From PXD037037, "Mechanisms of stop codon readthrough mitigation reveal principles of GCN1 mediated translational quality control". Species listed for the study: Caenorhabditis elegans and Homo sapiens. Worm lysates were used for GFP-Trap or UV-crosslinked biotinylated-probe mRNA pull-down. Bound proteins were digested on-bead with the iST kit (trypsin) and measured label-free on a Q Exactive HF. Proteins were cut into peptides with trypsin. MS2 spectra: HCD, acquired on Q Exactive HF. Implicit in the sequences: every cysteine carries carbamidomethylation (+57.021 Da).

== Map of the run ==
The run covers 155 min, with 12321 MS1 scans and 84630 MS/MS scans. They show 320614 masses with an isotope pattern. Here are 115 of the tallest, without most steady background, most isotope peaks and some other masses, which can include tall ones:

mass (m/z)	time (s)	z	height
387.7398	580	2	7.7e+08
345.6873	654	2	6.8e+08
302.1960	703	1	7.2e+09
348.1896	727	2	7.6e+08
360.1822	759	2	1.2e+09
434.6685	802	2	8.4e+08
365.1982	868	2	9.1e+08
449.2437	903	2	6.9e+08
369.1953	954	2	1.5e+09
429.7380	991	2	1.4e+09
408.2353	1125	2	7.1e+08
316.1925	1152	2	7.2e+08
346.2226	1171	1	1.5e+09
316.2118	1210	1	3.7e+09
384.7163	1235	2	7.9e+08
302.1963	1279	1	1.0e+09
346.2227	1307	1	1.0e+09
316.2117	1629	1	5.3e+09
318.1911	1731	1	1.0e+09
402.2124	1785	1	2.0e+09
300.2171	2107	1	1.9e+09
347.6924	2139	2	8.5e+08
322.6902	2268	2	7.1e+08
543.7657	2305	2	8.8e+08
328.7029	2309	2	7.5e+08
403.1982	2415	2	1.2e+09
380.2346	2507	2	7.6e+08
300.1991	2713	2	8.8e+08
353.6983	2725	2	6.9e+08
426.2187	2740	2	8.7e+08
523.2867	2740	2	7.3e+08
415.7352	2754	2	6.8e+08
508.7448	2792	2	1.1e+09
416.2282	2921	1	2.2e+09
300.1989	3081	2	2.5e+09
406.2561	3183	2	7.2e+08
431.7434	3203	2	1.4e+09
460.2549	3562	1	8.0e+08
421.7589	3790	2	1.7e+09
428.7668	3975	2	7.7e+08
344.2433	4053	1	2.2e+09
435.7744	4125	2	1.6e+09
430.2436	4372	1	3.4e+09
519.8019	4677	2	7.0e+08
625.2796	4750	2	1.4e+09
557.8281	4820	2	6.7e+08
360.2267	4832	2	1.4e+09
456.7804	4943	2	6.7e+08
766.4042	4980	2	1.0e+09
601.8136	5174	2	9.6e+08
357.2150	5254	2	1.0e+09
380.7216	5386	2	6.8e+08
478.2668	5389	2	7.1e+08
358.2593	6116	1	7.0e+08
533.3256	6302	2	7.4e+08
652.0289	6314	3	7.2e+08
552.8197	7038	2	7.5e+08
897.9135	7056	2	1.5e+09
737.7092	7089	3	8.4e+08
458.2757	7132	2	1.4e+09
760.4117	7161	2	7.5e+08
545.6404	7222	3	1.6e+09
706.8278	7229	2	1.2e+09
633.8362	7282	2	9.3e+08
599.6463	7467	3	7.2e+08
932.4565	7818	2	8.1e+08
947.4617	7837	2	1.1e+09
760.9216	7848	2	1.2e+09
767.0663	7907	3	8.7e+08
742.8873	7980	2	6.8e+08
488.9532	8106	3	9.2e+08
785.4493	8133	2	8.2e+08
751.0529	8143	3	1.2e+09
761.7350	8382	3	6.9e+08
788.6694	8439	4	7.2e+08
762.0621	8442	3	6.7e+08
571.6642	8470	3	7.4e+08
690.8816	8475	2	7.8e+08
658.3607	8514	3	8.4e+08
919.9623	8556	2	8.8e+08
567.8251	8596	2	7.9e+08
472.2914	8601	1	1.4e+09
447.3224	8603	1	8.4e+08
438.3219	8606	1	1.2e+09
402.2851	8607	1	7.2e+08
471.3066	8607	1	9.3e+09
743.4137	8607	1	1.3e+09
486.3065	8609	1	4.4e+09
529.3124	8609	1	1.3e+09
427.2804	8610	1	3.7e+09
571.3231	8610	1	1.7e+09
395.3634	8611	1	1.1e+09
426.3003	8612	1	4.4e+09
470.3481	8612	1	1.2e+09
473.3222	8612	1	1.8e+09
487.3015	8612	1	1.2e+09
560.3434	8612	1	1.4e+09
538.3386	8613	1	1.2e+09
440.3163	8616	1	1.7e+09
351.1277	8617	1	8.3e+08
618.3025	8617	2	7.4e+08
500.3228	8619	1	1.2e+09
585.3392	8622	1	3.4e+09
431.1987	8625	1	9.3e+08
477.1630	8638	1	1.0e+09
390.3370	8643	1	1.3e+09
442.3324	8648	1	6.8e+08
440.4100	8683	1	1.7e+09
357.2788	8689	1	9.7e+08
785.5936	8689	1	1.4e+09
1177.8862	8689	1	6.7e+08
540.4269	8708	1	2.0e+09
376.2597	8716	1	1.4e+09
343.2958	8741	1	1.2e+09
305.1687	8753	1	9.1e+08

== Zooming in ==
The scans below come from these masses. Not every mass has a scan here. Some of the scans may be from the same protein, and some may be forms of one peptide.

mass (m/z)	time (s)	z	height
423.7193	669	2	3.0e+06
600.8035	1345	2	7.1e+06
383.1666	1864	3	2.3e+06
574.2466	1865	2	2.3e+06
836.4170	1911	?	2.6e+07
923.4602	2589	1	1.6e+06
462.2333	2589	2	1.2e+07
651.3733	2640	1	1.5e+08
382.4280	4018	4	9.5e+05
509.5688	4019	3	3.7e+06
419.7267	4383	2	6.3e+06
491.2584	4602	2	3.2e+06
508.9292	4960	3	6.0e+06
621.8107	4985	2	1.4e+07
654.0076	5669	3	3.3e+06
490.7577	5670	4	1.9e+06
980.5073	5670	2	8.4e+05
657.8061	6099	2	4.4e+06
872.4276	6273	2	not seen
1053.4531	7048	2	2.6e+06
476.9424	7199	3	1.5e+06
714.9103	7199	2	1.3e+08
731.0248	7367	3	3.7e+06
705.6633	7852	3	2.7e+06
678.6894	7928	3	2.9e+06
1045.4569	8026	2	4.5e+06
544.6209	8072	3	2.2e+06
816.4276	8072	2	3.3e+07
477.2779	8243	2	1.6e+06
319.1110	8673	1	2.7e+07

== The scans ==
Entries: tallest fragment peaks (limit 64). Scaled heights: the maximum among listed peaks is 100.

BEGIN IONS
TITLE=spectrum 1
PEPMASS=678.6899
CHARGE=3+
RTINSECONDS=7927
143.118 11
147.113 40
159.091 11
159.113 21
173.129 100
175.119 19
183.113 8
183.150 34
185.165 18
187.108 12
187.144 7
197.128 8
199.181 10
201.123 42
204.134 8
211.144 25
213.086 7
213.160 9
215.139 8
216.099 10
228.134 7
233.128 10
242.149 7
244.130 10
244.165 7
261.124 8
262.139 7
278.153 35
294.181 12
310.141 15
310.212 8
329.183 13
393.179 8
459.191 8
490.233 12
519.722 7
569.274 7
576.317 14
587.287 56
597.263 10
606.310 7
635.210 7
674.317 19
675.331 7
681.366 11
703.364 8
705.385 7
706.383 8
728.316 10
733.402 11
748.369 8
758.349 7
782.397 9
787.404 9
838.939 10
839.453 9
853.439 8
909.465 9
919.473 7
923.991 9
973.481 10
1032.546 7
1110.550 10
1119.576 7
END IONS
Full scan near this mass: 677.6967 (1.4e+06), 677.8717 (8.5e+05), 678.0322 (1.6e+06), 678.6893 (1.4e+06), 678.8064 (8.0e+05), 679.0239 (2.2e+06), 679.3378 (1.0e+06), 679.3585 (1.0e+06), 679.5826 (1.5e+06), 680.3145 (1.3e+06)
Assignments:
m/z 147.113: y(1) +K
m/z 278.153: y(2) +M
m/z 393.179: y(3) +D
m/z 490.233: y(4) +P
m/z 587.287: y(5) +P
m/z 674.317: y(6) +S
m/z 787.404: y(7) +L
m/z 973.481: y(8) +W
m/z 1110.550: y(9) +H
m/z 748.369: y(13)++
m/z 853.439: y(15)++ +PI
m/z 201.123: b(2) +SI
m/z 329.183: b(3) +Q
m/z 261.124: y(2)-NH3
m/z 569.274: y(5)-H2O
m/z 183.113: b(2)-H2O
m/z 173.129: a(2)
m/z 183.150: int PI-CO
m/z 185.165: int IV-CO
m/z 211.144: int PI
m/z 213.086: int PD
m/z 213.160: int IV
m/z 216.099: int TN
m/z 242.149: int IQ
m/z 310.141: int PPD
m/z 310.212: int PIV
m/z 159.091: imm. W
Leading candidate: SIQPIVTNAHWLSPPDMK
Match probability: 0.99

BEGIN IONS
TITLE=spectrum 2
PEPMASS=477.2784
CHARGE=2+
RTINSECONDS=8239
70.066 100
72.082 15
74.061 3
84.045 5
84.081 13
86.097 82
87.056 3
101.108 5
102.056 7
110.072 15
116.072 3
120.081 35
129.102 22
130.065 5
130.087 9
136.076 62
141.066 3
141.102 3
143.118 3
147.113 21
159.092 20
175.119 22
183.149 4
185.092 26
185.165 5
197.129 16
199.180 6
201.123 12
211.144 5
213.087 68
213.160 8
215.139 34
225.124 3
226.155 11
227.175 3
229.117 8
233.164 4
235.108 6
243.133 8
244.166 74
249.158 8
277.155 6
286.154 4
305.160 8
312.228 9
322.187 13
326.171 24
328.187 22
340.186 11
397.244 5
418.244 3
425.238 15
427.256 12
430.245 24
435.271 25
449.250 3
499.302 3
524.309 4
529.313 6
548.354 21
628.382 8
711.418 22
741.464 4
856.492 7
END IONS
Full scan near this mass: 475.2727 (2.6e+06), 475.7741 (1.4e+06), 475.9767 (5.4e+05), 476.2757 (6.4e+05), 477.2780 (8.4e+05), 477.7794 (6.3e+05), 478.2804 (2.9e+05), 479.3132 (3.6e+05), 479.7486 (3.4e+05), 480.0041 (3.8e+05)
Assignments:
m/z 147.113: y(1) +K
m/z 244.166: y(2) +P
m/z 430.245: y(3) +W
m/z 529.313: y(4) +V
m/z 628.382: y(5) +V
m/z 741.464: y(6) +I
m/z 856.492: y(7) +D
m/z 213.087: b(2) +PD
m/z 326.171: b(3) +I
m/z 425.238: b(4) +V
m/z 524.309: b(5) +V
m/z 129.102: y(1)-H2O
m/z 130.087: y(1)-NH3
m/z 226.155: y(2)-H2O
m/z 185.092: a(2)
m/z 397.244: a(4)
m/z 185.165: int IV-CO
m/z 201.123: int DI-CO
m/z 213.160: int IV
m/z 229.117: int DI
m/z 286.154: int VW
m/z 312.228: int IVV
m/z 328.187: int DIV
m/z 427.256: int DIVV
m/z 70.066: imm. P
m/z 72.082: imm. V
m/z 84.081: imm. K-NH3
m/z 86.097: imm. L/I
m/z 101.108: imm. K
m/z 159.092: imm. W
Leading candidate: PDIVVWPK
Match probability: 0.99

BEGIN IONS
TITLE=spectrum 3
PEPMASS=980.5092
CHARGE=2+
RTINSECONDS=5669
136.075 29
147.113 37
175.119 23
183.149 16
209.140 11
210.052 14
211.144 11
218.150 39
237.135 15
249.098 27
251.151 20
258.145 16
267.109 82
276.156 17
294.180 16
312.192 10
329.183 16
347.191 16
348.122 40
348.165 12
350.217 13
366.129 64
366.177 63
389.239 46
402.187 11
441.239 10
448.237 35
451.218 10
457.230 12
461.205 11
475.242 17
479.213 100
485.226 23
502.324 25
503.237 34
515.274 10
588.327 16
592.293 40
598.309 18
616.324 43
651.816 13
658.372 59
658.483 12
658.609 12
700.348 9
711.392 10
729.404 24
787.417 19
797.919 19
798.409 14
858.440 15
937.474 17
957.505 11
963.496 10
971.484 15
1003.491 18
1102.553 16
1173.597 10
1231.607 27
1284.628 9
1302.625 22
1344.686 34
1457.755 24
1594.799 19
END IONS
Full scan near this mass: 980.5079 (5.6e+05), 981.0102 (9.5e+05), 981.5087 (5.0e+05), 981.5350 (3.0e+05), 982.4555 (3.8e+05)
Assignments:
m/z 147.113: y(1) +K
m/z 218.150: y(2) +A
m/z 347.191: y(3) +E
m/z 448.237: y(4) +T
m/z 658.372: y(6) +PL
m/z 787.417: y(7) +E
m/z 1003.491: y(9) +TD
m/z 1102.553: y(10) +V
m/z 1231.607: y(11) +E
m/z 1344.686: y(12) +I
m/z 1457.755: y(13) +L
m/z 797.919: y(14)++ +H
m/z 267.109: b(2) +EH
m/z 366.177: b(3) +V
m/z 503.237: b(4) +H
m/z 616.324: b(5) +L
m/z 729.404: b(6) +I
m/z 858.440: b(7) +E
m/z 957.505: b(8) +V
m/z 1173.597: b(10) +TD
m/z 1302.625: b(11) +E
m/z 651.816: b(11)++
m/z 700.348: b(12)++ +P
m/z 329.183: y(3)-H2O
m/z 249.098: b(2)-H2O
m/z 348.165: b(3)-H2O
m/z 485.226: b(4)-H2O
m/z 598.309: b(5)-H2O
m/z 711.392: b(6)-H2O
m/z 1284.628: b(11)-H2O
m/z 798.409: b(14)-H2O++
m/z 475.242: a(4)
m/z 588.327: a(5)
m/z 971.484: precursor-H2O++
m/z 183.149: int PL-CO
m/z 209.140: int HV-CO
m/z 211.144: int PL
m/z 237.135: int HV
m/z 251.151: int HL
m/z 294.180: int PLT-H2O
m/z 312.192: int PLT
m/z 350.217: int VHL
Leading candidate: EHVHLIEVTDEPLTEAK
Match probability: 0.99

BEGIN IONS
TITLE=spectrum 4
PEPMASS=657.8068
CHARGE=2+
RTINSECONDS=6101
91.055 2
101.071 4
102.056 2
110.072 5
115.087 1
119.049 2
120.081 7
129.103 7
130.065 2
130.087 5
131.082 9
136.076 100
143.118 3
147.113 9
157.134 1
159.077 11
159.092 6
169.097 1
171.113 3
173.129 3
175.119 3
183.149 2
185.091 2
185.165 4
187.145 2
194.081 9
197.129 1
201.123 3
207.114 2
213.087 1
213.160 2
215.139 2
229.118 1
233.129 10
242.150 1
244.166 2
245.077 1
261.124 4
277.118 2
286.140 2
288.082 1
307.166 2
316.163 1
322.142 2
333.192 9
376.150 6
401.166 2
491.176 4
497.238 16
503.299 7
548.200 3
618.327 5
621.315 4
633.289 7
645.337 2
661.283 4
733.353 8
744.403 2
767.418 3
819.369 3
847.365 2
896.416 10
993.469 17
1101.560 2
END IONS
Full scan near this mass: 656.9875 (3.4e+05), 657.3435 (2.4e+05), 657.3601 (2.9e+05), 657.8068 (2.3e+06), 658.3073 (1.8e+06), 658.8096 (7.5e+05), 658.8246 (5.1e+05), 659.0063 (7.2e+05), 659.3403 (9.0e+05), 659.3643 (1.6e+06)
Assignments:
m/z 147.113: y(1) +K
m/z 333.192: y(2) +W
m/z 503.299: y(4) +GL
m/z 618.327: y(5) +D
m/z 733.353: y(6) +D
m/z 896.416: y(7) +Y
m/z 993.469: y(8) +P
m/z 497.238: y(8)++
m/z 159.077: b(2) +SA
m/z 322.142: b(3) +Y
m/z 129.103: y(1)-H2O
m/z 130.087: y(1)-NH3
m/z 316.163: y(2)-NH3
m/z 131.082: a(2)
m/z 143.118: int GL-CO
m/z 171.113: int GL
m/z 233.129: int YP-CO
m/z 261.124: int YP
m/z 286.140: int DGL
m/z 288.082: int DDG
m/z 376.150: int PYD
m/z 401.166: int DDGL
m/z 491.176: int PYDD
m/z 548.200: int PYDDG
m/z 661.283: int PYDDGL
m/z 136.076: imm. Y
m/z 159.092: imm. W
Leading candidate: SAYPYDDGLWK
Match probability: 0.99

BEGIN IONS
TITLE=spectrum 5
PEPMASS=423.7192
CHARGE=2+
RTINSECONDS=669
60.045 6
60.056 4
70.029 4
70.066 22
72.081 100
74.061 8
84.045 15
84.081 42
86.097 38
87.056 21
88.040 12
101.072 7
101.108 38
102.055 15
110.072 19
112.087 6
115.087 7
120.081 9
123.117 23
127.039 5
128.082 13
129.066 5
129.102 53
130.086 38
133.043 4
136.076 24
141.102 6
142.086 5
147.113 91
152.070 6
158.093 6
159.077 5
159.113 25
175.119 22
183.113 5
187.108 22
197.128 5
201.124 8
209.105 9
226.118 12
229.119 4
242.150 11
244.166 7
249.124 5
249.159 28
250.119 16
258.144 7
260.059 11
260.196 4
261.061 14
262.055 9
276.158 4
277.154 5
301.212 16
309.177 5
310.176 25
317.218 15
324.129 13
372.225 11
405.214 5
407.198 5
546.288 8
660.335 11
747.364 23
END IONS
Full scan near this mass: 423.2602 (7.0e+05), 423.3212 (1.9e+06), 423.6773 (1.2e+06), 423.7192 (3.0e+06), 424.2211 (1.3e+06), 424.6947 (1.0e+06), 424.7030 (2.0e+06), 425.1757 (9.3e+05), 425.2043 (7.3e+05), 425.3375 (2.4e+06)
Assignments:
m/z 147.113: y(1) +K
m/z 260.196: y(2) +L
m/z 317.218: y(3) +G
m/z 546.288: y(5) +NN[+0.9840]
m/z 660.335: y(6) +N
m/z 747.364: y(7) +S
m/z 187.108: b(2) +VS
m/z 129.102: y(1)-H2O
m/z 130.086: y(1)-NH3
m/z 159.113: a(2)
m/z 60.045: imm. S
m/z 72.081: imm. V
m/z 84.081: imm. K-NH3
m/z 86.097: imm. L/I
m/z 87.056: imm. N
m/z 101.108: imm. K
Leading candidate: VSNNN[+0.9840]GLK
Match probability: 0.90
Runners-up: VSNN[+0.9840]NGLK - 0.10
Same sequence; the site is what is uncertain.

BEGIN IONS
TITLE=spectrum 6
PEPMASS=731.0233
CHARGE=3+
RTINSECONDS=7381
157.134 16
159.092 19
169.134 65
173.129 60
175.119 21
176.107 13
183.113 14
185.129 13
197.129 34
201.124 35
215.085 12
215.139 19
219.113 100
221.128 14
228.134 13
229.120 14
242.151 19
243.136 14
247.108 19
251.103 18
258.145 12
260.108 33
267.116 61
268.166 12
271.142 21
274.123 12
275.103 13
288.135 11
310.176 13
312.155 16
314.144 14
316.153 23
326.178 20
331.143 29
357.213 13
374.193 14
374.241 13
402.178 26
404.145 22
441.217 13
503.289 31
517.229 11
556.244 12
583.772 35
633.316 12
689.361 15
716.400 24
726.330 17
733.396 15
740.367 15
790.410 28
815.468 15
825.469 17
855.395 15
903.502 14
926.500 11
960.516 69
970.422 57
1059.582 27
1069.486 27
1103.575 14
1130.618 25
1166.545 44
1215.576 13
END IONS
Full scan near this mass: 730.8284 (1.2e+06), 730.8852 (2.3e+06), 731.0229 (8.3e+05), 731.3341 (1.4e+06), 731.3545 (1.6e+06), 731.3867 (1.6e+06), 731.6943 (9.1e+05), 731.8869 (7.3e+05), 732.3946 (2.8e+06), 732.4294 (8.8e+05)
Assignments: none made
Leading candidate: none found

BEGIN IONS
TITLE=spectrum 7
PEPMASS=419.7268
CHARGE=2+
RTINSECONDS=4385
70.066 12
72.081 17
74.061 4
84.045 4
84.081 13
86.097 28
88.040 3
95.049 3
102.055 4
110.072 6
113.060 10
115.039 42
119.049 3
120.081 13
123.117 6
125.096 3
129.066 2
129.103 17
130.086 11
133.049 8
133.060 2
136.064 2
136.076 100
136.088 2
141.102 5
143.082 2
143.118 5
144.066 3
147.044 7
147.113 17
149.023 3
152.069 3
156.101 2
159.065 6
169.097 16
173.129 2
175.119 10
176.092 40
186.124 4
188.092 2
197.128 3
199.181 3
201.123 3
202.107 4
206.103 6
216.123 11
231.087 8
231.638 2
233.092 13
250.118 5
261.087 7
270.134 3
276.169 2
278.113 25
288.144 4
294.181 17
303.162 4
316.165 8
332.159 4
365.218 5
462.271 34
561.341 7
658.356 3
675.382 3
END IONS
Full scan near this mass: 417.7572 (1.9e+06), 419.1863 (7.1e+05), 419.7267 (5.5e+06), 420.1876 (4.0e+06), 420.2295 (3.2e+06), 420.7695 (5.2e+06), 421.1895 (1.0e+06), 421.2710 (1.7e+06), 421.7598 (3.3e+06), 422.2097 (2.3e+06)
Assignments:
m/z 147.113: y(1) +K
m/z 294.181: y(2) +F
m/z 365.218: y(3) +A
m/z 462.271: y(4) +P
m/z 231.638: y(4)++
m/z 561.341: y(5) +V
m/z 675.382: y(6) +N
m/z 278.113: b(2) +YN
m/z 129.103: y(1)-H2O
m/z 130.086: y(1)-NH3
m/z 276.169: y(2)-H2O
m/z 658.356: y(6)-NH3
m/z 261.087: b(2)-NH3
m/z 250.118: a(2)
m/z 141.102: int PA-CO
m/z 169.097: int PA
m/z 197.128: int VP
m/z 316.165: int PAF
m/z 70.066: imm. P
m/z 72.081: imm. V
m/z 84.081: imm. K-NH3
m/z 120.081: imm. F
m/z 136.076: imm. Y
Leading candidate: YNVPAFK
Match probability: 0.99

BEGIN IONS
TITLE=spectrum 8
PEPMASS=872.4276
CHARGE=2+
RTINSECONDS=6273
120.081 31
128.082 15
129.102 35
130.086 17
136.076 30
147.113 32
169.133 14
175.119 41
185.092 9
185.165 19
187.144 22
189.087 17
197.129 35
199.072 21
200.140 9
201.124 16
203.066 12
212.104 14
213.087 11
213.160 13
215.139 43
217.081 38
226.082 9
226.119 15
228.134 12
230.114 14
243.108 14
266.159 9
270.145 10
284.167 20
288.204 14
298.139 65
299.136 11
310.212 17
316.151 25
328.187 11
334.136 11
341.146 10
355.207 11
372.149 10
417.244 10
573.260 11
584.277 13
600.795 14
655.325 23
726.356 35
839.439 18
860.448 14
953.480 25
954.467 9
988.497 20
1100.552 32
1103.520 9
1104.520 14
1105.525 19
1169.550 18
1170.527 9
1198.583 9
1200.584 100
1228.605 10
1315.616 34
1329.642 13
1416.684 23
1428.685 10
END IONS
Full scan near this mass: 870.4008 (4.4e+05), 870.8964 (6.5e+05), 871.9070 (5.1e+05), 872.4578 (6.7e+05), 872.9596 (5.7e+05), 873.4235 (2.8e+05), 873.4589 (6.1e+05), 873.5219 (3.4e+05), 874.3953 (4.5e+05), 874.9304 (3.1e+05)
Assignments:
m/z 175.119: y(1) +R
m/z 288.204: y(2) +I
m/z 417.244: y(3) +E
m/z 860.448: y(7)
m/z 988.497: y(8) +Q
m/z 1103.520: y(9) +D
m/z 1200.584: y(10) +P
m/z 600.795: y(10)++
m/z 1315.616: y(11) +D
m/z 1428.685: y(12) +L
m/z 217.081: b(2) +DT
m/z 316.151: b(3) +V
m/z 199.072: b(2)-H2O
m/z 298.139: b(3)-H2O
m/z 189.087: a(2)
m/z 328.187: int VLD
m/z 341.146: int PDQ
Leading candidate: DTVLDPDQSENIEIR
Match probability: 0.99
Looks chimeric with: LTLSTQFNLAANDAHK (2+, m/z 872.46): y(1) 147.113, b(2) 215.139, y(3) 355.207, y(5) 584.277, y(7) 726.356, y(8) 839.439, y(9) 953.480, y(10) 1100.552, y(11) 1228.605, y(13) 1416.684

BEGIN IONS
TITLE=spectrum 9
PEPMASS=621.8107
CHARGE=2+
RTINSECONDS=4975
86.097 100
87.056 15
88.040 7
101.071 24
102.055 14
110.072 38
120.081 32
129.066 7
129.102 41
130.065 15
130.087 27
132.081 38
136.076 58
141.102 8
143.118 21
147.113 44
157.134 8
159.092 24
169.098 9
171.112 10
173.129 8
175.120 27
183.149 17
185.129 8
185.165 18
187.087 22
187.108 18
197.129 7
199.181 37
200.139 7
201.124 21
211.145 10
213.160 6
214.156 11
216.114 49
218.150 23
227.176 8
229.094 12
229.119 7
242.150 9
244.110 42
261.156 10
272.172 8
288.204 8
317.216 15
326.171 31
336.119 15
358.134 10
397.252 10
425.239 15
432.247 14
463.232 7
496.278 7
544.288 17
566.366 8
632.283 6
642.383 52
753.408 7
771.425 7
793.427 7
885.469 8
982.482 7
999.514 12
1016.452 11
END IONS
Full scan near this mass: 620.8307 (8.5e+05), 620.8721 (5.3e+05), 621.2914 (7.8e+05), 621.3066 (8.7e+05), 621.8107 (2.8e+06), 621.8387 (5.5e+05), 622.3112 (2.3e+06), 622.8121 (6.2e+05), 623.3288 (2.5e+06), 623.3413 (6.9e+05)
Assignments:
m/z 147.113: y(1) +K
m/z 218.150: y(2) +A
m/z 317.216: y(3) +V
m/z 432.247: y(4) +D
m/z 642.383: y(6) +PL
m/z 771.425: y(7) +E
m/z 885.469: y(8) +N
m/z 999.514: y(9) +N
m/z 244.110: b(2) +GW
m/z 129.102: y(1)-H2O
m/z 130.087: y(1)-NH3
m/z 200.139: y(2)-H2O
m/z 201.124: y(2)-NH3
m/z 753.408: y(7)-H2O
m/z 982.482: y(9)-NH3
m/z 216.114: a(2)
m/z 326.171: int PLD
m/z 358.134: int NNE
m/z 425.239: int PLDV
m/z 496.278: int PLDVA
m/z 86.097: imm. L/I
m/z 87.056: imm. N
m/z 88.040: imm. D
m/z 102.055: imm. E
m/z 159.092: imm. W
Leading candidate: GWNNEPLDVAK
Match probability: 0.99

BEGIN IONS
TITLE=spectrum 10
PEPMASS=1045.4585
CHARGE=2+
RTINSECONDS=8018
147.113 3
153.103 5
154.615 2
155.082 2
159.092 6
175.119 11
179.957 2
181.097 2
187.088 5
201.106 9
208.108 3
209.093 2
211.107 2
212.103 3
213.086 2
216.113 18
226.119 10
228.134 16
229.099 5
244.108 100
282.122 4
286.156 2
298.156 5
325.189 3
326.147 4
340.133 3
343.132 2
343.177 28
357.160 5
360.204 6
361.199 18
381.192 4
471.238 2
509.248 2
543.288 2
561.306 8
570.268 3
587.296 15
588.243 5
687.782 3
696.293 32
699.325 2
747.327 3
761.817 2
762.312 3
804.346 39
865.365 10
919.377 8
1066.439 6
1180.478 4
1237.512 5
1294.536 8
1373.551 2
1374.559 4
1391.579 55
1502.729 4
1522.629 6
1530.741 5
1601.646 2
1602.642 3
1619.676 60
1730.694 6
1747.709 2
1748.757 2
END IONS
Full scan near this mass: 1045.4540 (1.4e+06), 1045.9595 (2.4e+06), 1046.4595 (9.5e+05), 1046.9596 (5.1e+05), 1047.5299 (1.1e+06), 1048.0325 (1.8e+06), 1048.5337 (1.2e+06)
Assignments:
m/z 175.119: y(1) +R
m/z 361.199: y(2) +W
m/z 587.296: y(4) +PE
m/z 747.327: y(5) +C
m/z 804.346: y(6) +G
m/z 919.377: y(7) +D
m/z 1066.439: y(8) +F
m/z 1180.478: y(9) +N
m/z 1237.512: y(10) +G
m/z 1294.536: y(11) +G
m/z 1391.579: y(12) +P
m/z 696.293: y(12)++
m/z 1522.629: y(13) +M
m/z 761.817: y(13)++
m/z 1619.676: y(14) +P
m/z 1747.709: y(15) +Q
m/z 244.108: b(2) +GW
m/z 343.177: b(3) +V
m/z 471.238: b(4) +Q
m/z 699.325: b(6) +PM
m/z 570.268: y(4)-NH3
m/z 1373.551: y(12)-H2O
m/z 1374.559: y(12)-NH3
m/z 687.782: y(12)-NH3++
m/z 1601.646: y(14)-H2O
m/z 1602.642: y(14)-NH3
m/z 1730.694: y(15)-NH3
m/z 865.365: y(15)-H2O++
m/z 216.113: a(2)
m/z 155.082: int PG
m/z 201.106: int PM-CO
m/z 212.103: int PGG
m/z 226.119: int QP
m/z 228.134: int VQ
m/z 229.099: int PM
m/z 286.156: int WV
m/z 325.189: int VQP
m/z 326.147: int PGGN
m/z 357.160: int QPM
m/z 588.243: int PGGNFD
m/z 159.092: imm. W
m/z 762.312: y(13)++ isotope
Leading candidate: GWVQPMPGGNFDGCPEWR
Match probability: 0.99

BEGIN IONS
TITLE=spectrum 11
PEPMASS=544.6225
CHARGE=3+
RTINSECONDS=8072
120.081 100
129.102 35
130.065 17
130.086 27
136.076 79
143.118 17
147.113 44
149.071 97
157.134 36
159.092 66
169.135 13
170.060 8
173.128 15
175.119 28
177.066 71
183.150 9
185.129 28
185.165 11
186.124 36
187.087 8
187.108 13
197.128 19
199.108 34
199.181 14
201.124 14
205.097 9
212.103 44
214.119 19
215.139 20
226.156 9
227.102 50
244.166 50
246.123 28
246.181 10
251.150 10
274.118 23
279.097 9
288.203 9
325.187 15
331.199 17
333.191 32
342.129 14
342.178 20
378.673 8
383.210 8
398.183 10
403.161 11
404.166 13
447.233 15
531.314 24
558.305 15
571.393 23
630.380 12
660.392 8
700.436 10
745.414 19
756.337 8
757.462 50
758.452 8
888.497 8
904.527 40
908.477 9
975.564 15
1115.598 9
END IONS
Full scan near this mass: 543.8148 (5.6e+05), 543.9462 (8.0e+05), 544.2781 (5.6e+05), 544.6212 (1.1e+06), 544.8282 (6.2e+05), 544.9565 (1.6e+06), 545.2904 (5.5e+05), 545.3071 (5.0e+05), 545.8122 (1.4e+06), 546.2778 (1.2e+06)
Assignments:
m/z 147.113: y(1) +K
m/z 244.166: y(2) +P
m/z 331.199: y(3) +S
m/z 531.314: y(5) +SL
m/z 630.380: y(6) +V
m/z 745.414: y(7) +D
m/z 908.477: y(8) +Y
m/z 214.119: b(2) +NV
m/z 342.178: b(3) +Q
m/z 129.102: y(1)-H2O
m/z 130.086: y(1)-NH3
m/z 226.156: y(2)-H2O
m/z 186.124: a(2)
m/z 325.187: int VQP
m/z 383.210: int PVW
m/z 136.076: imm. Y
m/z 159.092: imm. W
Leading candidate: NVQPVWYDVSLSPK
Match probability: 0.99

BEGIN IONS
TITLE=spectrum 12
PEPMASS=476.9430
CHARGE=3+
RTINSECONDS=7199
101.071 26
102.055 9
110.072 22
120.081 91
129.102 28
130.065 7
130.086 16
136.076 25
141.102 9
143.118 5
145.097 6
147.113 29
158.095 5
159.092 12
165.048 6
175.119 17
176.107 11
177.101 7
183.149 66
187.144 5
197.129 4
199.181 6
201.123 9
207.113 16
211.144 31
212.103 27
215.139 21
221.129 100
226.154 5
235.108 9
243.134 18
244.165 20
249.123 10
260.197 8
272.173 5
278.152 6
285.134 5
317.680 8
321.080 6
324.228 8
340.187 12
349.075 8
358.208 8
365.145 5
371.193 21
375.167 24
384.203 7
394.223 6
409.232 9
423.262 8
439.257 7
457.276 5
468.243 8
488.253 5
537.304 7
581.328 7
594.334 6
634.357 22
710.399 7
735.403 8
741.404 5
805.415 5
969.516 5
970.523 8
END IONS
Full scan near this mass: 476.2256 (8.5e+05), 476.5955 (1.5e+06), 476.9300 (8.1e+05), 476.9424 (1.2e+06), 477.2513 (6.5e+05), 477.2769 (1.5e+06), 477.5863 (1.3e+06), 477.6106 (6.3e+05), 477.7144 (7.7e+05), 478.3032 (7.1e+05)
Assignments:
m/z 147.113: y(1) +K
m/z 260.197: y(2) +L
m/z 423.262: y(3) +Y
m/z 537.304: y(4) +N
m/z 634.357: y(5) +P
m/z 317.680: y(5)++
m/z 735.403: y(6) +T
m/z 243.134: b(2) +LE
m/z 371.193: b(3) +Q
m/z 468.243: b(4) +P
m/z 581.328: b(5) +L
m/z 129.102: y(1)-H2O
m/z 130.086: y(1)-NH3
m/z 215.139: a(2)
m/z 324.228: int PLL
m/z 375.167: int PNY
m/z 488.253: int PNYL
m/z 101.071: imm. Q
m/z 102.055: imm. E
m/z 136.076: imm. Y
Leading candidate: LEQPLLTPNYLK
Match probability: 0.99

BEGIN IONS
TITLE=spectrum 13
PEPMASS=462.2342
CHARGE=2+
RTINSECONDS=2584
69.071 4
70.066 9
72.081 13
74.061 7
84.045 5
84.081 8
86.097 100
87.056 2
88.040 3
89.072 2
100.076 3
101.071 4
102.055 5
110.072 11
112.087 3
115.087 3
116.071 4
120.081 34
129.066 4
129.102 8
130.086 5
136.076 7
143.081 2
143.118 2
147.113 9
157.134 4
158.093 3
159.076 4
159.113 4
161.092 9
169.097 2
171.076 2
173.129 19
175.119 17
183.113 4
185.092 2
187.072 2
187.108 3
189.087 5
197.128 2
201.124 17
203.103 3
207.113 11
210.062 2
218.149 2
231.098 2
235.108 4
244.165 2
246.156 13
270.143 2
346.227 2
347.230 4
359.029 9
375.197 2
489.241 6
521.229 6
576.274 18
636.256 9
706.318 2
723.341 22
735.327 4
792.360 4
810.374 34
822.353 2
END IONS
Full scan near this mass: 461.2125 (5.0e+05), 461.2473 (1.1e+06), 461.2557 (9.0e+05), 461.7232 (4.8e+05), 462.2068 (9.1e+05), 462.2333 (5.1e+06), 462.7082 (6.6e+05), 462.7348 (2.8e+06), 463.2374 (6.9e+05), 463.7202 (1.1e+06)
Assignments:
m/z 175.119: y(1) +R
m/z 246.156: y(2) +A
m/z 375.197: y(3) +E
m/z 489.241: y(4) +N
m/z 576.274: y(5) +S
m/z 723.341: y(6) +F
m/z 810.374: y(7) +S
m/z 201.124: b(2) +IS
m/z 158.093: y(1)-NH3
m/z 706.318: y(6)-NH3
m/z 792.360: y(7)-H2O
m/z 183.113: b(2)-H2O
m/z 173.129: a(2)
m/z 207.113: int SF-CO
m/z 235.108: int SF
m/z 84.045: imm. E-H2O
m/z 86.097: imm. L/I
m/z 87.056: imm. N
m/z 102.055: imm. E
m/z 112.087: imm. R-NH3
m/z 120.081: imm. F
Leading candidate: ISFSNEAR
Match probability: 0.99

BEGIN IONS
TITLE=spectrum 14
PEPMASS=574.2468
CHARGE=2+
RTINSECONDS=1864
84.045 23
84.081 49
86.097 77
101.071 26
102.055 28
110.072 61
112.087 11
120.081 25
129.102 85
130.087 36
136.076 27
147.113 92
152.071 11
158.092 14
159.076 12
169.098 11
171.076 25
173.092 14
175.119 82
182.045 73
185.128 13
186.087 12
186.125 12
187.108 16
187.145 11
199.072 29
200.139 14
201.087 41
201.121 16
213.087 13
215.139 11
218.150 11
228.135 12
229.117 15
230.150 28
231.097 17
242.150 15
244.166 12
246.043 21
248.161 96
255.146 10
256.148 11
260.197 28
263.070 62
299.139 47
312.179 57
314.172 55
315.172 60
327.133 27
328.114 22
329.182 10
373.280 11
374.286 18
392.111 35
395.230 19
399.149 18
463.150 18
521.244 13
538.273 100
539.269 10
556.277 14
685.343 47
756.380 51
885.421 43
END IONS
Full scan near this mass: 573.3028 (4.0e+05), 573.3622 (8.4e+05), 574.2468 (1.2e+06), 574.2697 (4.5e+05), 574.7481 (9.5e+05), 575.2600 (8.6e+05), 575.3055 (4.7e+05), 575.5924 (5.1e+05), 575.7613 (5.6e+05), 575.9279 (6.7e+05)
Assignments:
m/z 175.119: y(1) +R
m/z 312.179: y(2) +H
m/z 538.273: y(4) +PE
m/z 685.343: y(5) +F
m/z 756.380: y(6) +A
m/z 885.421: y(7) +E
m/z 263.070: b(2) +DM[+15.9949]
m/z 392.111: b(3) +E
m/z 463.150: b(4) +A
m/z 158.092: y(1)-NH3
m/z 521.244: y(4)-NH3
m/z 199.072: b(2)-CH4SO
m/z 328.114: b(3)-CH4SO
m/z 399.149: b(4)-CH4SO
m/z 84.045: imm. E-H2O
m/z 102.055: imm. E
m/z 110.072: imm. H
m/z 112.087: imm. R-NH3
m/z 120.081: imm. F
Leading candidate: DM[+15.9949]EAFPEHR
Match probability: 0.99

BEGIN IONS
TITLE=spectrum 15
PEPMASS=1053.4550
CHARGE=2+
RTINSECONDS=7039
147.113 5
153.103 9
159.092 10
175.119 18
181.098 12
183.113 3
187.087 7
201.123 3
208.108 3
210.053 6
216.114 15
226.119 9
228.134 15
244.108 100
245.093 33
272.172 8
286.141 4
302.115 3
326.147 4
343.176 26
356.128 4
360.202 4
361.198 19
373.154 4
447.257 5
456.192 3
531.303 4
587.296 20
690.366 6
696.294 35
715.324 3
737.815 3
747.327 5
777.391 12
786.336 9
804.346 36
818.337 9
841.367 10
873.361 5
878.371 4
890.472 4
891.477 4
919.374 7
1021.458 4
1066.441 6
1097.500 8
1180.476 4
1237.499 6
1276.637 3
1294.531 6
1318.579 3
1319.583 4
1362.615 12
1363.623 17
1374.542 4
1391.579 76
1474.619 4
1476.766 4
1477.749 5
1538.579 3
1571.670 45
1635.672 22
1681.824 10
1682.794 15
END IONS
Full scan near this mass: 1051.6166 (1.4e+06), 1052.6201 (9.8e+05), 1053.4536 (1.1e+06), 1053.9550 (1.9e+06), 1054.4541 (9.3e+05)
Compared with scan 10, this peptide measures about 15.99 Da heavier. Shared peaks include that scan's y(6), y(7), y(8), y(9), y(10), y(11), y(12) and y(12)++. Moved by the same mass: scan 10's b(6) to 715.324, y(14) to 1635.672.
Assignments:
m/z 175.119: y(1) +R
m/z 361.198: y(2) +W
m/z 587.296: y(4) +PE
m/z 747.327: y(5) +C
m/z 804.346: y(6) +G
m/z 919.374: y(7) +D
m/z 1066.441: y(8) +F
m/z 1180.476: y(9) +N
m/z 1237.499: y(10) +G
m/z 1294.531: y(11) +G
m/z 1391.579: y(12) +P
m/z 696.294: y(12)++
m/z 1635.672: y(14) +PM[+15.9949]
m/z 818.337: y(14)++
m/z 244.108: b(2) +GW
m/z 343.176: b(3) +V
m/z 715.324: b(6) +QPM[+15.9949]
m/z 786.336: y(6)-H2O
m/z 1374.542: y(12)-NH3
m/z 1474.619: y(13)-CH4SO
m/z 1571.670: y(14)-CH4SO
m/z 873.361: y(15)-H2O++
m/z 216.114: a(2)
m/z 1021.458: precursor-CH4SO++
m/z 226.119: int QP
m/z 228.134: int VQ
m/z 245.093: int PM[+15.9949]
m/z 302.115: int M[+15.9949]PG
m/z 326.147: int PGGN
m/z 373.154: int QPM[+15.9949]
m/z 456.192: int PM[+15.9949]PGG
m/z 159.092: imm. W
Leading candidate: GWVQPM[+15.9949]PGGNFDGCPEWR
Match probability: 0.99

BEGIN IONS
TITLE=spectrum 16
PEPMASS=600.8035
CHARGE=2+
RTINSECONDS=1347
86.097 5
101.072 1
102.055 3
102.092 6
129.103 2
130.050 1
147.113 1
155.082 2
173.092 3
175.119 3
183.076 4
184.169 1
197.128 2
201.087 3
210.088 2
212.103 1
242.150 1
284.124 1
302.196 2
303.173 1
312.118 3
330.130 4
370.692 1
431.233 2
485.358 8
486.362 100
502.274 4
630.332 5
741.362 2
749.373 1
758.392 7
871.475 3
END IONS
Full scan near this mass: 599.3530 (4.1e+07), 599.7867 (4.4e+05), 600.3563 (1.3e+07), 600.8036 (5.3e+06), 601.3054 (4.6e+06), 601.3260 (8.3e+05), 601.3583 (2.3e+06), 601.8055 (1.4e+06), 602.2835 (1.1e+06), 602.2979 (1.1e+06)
Assignments:
m/z 175.119: y(1) +R
m/z 431.233: y(3) +QQ
m/z 502.274: y(4) +A
m/z 630.332: y(5) +Q
m/z 758.392: y(6) +Q
m/z 871.475: y(7) +I
m/z 201.087: b(2) +EA
m/z 330.130: b(3) +E
m/z 741.362: y(6)-NH3
m/z 183.076: b(2)-H2O
m/z 312.118: b(3)-H2O
m/z 102.055: a(1)
m/z 173.092: a(2)
m/z 86.097: imm. L/I
m/z 101.072: imm. Q
Leading candidate: EAEIQQAQQR
Match probability: 0.99

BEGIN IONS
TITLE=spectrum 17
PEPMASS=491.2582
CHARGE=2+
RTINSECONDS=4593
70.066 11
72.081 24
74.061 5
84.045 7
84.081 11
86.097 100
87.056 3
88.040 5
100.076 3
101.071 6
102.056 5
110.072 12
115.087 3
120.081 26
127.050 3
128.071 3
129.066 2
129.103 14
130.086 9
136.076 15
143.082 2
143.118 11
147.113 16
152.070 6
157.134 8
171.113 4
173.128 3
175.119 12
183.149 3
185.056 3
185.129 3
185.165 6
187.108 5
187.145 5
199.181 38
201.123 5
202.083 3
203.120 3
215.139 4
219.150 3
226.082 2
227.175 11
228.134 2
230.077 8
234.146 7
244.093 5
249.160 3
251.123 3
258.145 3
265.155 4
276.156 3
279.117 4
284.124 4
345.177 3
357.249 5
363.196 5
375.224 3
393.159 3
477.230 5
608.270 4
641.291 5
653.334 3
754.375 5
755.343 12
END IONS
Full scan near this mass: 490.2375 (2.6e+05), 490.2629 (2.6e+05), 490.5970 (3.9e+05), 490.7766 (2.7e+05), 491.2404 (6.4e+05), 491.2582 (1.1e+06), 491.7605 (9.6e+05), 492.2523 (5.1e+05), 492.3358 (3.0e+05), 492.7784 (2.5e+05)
Assignments:
m/z 147.113: y(1) +K
m/z 234.146: y(2) +S
m/z 477.230: y(4) +NE
m/z 608.270: y(5) +M
m/z 755.343: y(6) +F
m/z 227.175: b(2) +II
m/z 129.103: y(1)-H2O
m/z 130.086: y(1)-NH3
m/z 345.177: y(3)-H2O
m/z 199.181: a(2)
m/z 226.082: int NE-H2O
m/z 244.093: int NE
m/z 251.123: int FM-CO
m/z 279.117: int FM
m/z 393.159: int FMN
m/z 84.045: imm. E-H2O
m/z 84.081: imm. K-NH3
m/z 86.097: imm. L/I
m/z 87.056: imm. N
m/z 102.056: imm. E
m/z 120.081: imm. F
Leading candidate: IIFMNESK
Match probability: 0.98

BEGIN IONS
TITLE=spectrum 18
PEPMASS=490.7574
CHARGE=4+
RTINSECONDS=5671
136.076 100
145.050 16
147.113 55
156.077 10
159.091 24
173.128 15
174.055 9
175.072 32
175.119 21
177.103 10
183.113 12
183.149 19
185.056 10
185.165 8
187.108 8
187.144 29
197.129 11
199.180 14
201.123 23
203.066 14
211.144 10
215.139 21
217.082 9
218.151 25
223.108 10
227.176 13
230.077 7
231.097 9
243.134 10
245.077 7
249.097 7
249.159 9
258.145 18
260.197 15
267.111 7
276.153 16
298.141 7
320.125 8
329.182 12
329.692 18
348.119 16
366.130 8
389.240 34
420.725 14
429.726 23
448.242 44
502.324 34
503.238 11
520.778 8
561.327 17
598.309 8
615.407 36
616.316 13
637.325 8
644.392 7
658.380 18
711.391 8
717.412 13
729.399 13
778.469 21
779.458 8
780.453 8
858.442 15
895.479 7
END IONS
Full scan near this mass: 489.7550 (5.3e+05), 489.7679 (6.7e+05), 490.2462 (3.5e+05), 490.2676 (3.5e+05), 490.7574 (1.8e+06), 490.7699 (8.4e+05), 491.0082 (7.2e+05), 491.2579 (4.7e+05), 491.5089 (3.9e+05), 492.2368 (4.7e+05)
Same neutral mass as scan 3, in a different charge state and at about the same time. Shared peaks include that scan's b(4), b(5), b(6), b(7), y(1), y(2), y(4) and y(6).
Assignments:
m/z 147.113: y(1) +K
m/z 218.151: y(2) +A
m/z 448.242: y(4) +TE
m/z 561.327: y(5) +L
m/z 658.380: y(6) +P
m/z 329.692: y(6)++
m/z 267.111: b(2) +EH
m/z 503.238: b(4) +VH
m/z 616.316: b(5) +L
m/z 729.399: b(6) +I
m/z 858.442: b(7) +E
m/z 429.726: b(7)++
m/z 201.123: y(2)-NH3
m/z 329.182: y(3)-H2O
m/z 249.097: b(2)-H2O
m/z 598.309: b(5)-H2O
m/z 711.391: b(6)-H2O
m/z 420.725: b(7)-H2O++
m/z 520.778: b(9)-H2O++
Leading candidate: EHVHLIEVTDEPLTEAK
Match probability: 0.99
Looks chimeric with: DSYLILEK (2+, m/z 490.77): b(2) 203.066, b(3) 366.130, y(3) 389.240, y(4) 502.324, y(5) 615.407, y(6) 778.469

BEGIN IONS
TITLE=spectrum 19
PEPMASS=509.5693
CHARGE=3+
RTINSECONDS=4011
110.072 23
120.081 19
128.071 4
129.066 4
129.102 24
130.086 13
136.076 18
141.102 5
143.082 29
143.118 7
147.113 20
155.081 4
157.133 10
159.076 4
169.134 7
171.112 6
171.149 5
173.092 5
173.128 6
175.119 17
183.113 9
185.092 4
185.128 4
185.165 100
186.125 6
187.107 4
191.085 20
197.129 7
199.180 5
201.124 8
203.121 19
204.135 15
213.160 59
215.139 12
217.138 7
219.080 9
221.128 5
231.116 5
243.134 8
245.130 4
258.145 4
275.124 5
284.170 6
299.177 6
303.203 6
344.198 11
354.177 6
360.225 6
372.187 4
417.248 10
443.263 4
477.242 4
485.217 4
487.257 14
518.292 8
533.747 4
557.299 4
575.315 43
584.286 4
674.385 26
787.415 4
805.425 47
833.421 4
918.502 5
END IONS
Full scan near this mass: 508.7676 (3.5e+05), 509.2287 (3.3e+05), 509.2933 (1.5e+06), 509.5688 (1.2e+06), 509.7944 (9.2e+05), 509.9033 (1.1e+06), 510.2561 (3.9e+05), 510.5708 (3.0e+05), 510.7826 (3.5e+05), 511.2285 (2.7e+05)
Assignments:
m/z 147.113: y(1) +K
m/z 284.170: y(2) +H
m/z 533.747: y(8)++
m/z 219.080: b(2) +SM
m/z 129.102: y(1)-H2O
m/z 130.086: y(1)-NH3
m/z 191.085: a(2)
m/z 110.072: imm. H
m/z 120.081: imm. F
Leading candidate: SMIETFMEHHHK
Match probability: 0.90
Looks chimeric with: VIMVGTGGVGK (2+, m/z 509.29): y(2) 204.135, b(2) 213.160, y(3) 303.203, b(3) 344.198, y(4) 360.225, y(5) 417.248, y(6) 518.292, y(7) 575.315, y(8) 674.385, y(9) 805.425, y(10) 918.502

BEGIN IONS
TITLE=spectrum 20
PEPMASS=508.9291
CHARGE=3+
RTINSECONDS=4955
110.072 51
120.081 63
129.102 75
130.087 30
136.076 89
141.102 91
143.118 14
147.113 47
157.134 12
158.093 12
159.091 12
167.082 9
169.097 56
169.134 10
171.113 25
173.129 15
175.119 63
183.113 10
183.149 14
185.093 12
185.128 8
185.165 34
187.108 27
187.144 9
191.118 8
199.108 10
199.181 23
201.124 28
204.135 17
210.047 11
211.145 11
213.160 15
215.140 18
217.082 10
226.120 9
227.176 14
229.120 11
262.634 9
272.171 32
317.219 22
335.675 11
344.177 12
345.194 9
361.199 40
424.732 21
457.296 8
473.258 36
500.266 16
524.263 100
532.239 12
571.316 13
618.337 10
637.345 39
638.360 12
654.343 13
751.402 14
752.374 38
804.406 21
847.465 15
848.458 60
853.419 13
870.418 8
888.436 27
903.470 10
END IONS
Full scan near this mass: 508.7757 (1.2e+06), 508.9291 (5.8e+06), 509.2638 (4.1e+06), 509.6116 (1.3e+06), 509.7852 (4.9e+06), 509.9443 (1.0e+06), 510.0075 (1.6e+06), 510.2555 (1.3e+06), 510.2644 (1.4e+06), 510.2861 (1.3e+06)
Assignments:
m/z 175.119: y(1) +R
m/z 361.199: y(2) +W
m/z 524.263: y(3) +Y
m/z 262.634: y(3)++
m/z 637.345: y(4) +I
m/z 752.374: y(5) +D
m/z 853.419: y(6) +T
m/z 500.266: b(4)
m/z 571.316: b(5) +A
m/z 888.436: b(8) +TTD
m/z 158.093: y(1)-NH3
m/z 344.177: y(2)-NH3
m/z 654.343: b(6)-H2O
m/z 870.418: b(8)-H2O
m/z 136.076: imm. Y
m/z 159.091: imm. W
Leading candidate: KIEEATTDIYWR
Match probability: 0.99

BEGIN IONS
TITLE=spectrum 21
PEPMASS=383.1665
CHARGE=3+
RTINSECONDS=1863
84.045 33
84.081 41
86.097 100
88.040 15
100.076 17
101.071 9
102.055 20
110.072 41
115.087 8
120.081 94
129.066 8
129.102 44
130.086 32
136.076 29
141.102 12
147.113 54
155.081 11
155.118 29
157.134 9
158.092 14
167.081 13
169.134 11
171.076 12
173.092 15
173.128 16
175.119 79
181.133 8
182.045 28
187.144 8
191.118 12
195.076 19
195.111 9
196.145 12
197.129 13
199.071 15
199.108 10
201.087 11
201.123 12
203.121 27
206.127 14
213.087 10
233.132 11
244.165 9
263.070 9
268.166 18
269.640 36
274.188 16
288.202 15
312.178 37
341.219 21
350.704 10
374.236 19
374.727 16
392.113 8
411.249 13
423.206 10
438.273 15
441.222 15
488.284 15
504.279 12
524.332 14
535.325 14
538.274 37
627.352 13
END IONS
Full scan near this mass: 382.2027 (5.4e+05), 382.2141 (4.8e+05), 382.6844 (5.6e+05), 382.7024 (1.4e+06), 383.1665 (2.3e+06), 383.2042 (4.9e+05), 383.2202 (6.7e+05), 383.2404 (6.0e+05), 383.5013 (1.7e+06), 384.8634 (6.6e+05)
Same neutral mass as scan 14, in a different charge state and at about the same time. Recurring here: that scan's b(2), b(3), y(1), y(2) and y(4).
Assignments:
m/z 175.119: y(1) +R
m/z 312.178: y(2) +H
m/z 441.222: y(3) +E
m/z 538.274: y(4) +P
m/z 269.640: y(4)++
m/z 263.070: b(2) +DM[+15.9949]
m/z 392.113: b(3) +E
m/z 158.092: y(1)-NH3
m/z 423.206: y(3)-H2O
m/z 199.071: b(2)-CH4SO
m/z 88.040: a(1)
m/z 84.045: imm. E-H2O
m/z 102.055: imm. E
m/z 110.072: imm. H
m/z 120.081: imm. F
Leading candidate: DM[+15.9949]EAFPEHR
Match probability: 0.99

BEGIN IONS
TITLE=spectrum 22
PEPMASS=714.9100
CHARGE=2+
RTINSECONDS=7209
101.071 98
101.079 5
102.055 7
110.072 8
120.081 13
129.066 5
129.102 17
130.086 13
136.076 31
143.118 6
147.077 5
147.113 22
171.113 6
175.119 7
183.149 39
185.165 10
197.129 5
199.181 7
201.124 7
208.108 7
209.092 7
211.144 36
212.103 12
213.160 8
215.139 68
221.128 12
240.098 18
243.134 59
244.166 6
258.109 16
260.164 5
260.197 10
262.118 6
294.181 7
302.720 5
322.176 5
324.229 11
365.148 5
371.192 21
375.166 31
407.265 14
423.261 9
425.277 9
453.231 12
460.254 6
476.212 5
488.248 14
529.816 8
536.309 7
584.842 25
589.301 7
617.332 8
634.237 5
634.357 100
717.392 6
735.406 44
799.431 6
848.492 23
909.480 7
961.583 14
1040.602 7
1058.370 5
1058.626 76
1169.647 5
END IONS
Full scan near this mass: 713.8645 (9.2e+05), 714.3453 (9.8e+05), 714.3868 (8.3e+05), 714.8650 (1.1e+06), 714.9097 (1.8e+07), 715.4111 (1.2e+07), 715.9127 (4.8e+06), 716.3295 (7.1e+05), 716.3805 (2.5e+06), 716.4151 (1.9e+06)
Same neutral mass as scan 12, at another charge and at about the same time. Shared peaks include that scan's b(2), b(3), y(1), y(2), y(3), y(5) and y(6).
Assignments:
m/z 147.113: y(1) +K
m/z 260.197: y(2) +L
m/z 423.261: y(3) +Y
m/z 634.357: y(5) +PN
m/z 735.406: y(6) +T
m/z 848.492: y(7) +L
m/z 961.583: y(8) +L
m/z 1058.626: y(9) +P
m/z 529.816: y(9)++
m/z 243.134: b(2) +LE
m/z 371.192: b(3) +Q
m/z 129.102: y(1)-H2O
m/z 130.086: y(1)-NH3
m/z 617.332: y(5)-NH3
m/z 717.392: y(6)-H2O
m/z 1169.647: y(10)-NH3
m/z 584.842: y(10)-H2O++
m/z 215.139: a(2)
m/z 183.149: int PL-CO
m/z 211.144: int PL
m/z 212.103: int PN
m/z 240.098: int EQ-H2O
m/z 258.109: int EQ
m/z 324.229: int PLL
m/z 375.166: int PNY
m/z 425.277: int PLLT
m/z 476.212: int TPNY
m/z 488.248: int PNYL
m/z 101.071: imm. Q
m/z 102.055: imm. E
m/z 136.076: imm. Y
Leading candidate: LEQPLLTPNYLK
Match probability: 0.99

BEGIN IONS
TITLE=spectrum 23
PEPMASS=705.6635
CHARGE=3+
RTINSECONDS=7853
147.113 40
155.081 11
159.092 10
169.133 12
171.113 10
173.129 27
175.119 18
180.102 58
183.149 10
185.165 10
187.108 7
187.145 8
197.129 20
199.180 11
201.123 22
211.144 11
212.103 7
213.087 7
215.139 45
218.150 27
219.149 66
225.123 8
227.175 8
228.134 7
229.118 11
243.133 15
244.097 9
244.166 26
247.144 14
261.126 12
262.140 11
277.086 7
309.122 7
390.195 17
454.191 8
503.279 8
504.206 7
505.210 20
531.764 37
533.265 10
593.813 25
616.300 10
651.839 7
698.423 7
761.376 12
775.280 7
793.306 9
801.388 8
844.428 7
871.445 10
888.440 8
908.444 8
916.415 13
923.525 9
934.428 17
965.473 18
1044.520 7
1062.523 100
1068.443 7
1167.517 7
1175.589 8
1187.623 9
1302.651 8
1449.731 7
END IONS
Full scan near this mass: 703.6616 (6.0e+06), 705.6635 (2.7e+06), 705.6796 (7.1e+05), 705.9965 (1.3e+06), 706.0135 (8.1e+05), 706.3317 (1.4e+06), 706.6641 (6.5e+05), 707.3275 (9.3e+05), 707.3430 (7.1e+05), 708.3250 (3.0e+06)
Assignments:
m/z 147.113: y(1) +K
m/z 262.140: y(2) +D
m/z 533.265: y(4) +RD
m/z 761.376: y(6) +LD
m/z 908.444: y(7) +F
m/z 965.473: y(8) +G
m/z 1062.523: y(9) +P
m/z 531.764: y(9)++
m/z 1175.589: y(10) +L
m/z 261.126: b(2) +LM[+15.9949]
m/z 793.306: b(7)
m/z 1044.520: y(9)-H2O
m/z 197.129: b(2)-CH4SO
m/z 775.280: b(7)-H2O
Leading candidate: LM[+15.9949]ESDNSFLPGFLDRDDK
Match probability: 0.99

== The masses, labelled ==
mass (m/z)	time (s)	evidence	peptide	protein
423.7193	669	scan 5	VSNNN[+0.9840]GLK (site uncertain)	AC3.5
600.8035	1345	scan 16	EAEIQQAQQR	xpo-1
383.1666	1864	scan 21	DM[+15.9949]EAFPEHR	xpo-1
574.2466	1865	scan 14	DM[+15.9949]EAFPEHR	xpo-1
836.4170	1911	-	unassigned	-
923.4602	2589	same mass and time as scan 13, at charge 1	ISFSNEAR	ads-1
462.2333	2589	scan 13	ISFSNEAR	ads-1
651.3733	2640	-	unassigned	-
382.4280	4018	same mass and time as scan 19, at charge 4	SMIETFMEHHHK	AC3.5
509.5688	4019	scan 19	SMIETFMEHHHK	AC3.5
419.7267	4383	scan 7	YNVPAFK	C18B2.4
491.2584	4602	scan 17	IIFMNESK	C18B2.4
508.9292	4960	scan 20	KIEEATTDIYWR	AC3.5
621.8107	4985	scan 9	GWNNEPLDVAK	AC3.5
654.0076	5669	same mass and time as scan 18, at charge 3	EHVHLIEVTDEPLTEAK	xpo-1
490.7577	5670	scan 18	EHVHLIEVTDEPLTEAK	xpo-1
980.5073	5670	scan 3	EHVHLIEVTDEPLTEAK	xpo-1
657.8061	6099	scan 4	SAYPYDDGLWK	AC3.5
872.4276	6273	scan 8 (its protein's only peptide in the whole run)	DTVLDPDQSENIEIR	C36E6.2 (rests on one peptide)
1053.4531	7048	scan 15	GWVQPM[+15.9949]PGGNFDGCPEWR	C18B2.4
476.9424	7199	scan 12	LEQPLLTPNYLK	C18B2.4
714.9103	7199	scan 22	LEQPLLTPNYLK	C18B2.4
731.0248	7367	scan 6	unassigned	-
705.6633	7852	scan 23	LM[+15.9949]ESDNSFLPGFLDRDDK	ttr-3
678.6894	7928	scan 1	SIQPIVTNAHWLSPPDMK	nrde-3
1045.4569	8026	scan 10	GWVQPMPGGNFDGCPEWR	C18B2.4
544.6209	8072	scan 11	NVQPVWYDVSLSPK	AC3.5
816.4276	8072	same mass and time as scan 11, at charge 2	NVQPVWYDVSLSPK	AC3.5
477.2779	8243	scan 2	PDIVVWPK	ads-1
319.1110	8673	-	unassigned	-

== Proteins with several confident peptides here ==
- Scans 2 and 13: 2 peptides of Alkyldihydroxyacetonephosphate synthase (ads-1, O45218). These scans cover residues 102-109 and 135-142 of its 597 residues.
- Scans 3, 14, 16, 18 and 21: 3 peptides of Importin N-terminal domain-containing protein (xpo-1, Q23089). These scans cover residues 335-351, 847-855 and 1052-1061 of its 1080 residues.
- Scans 4, 5, 9, 11, 19 and 20: 6 peptides of Aminopeptidase-like protein AC3.5 (AC3.5, Q17405). These scans cover residues 159-172, 305-312, 612-622, 634-644, 1026-1037 and 1048-1059 of its 1090 residues.
- Scans 7, 10, 12, 15, 17 and 22: 4 peptides of GRAM domain-containing protein (C18B2.4, Q18075). These scans cover residues 36-42, 56-63 and 82-111 of its 296 residues.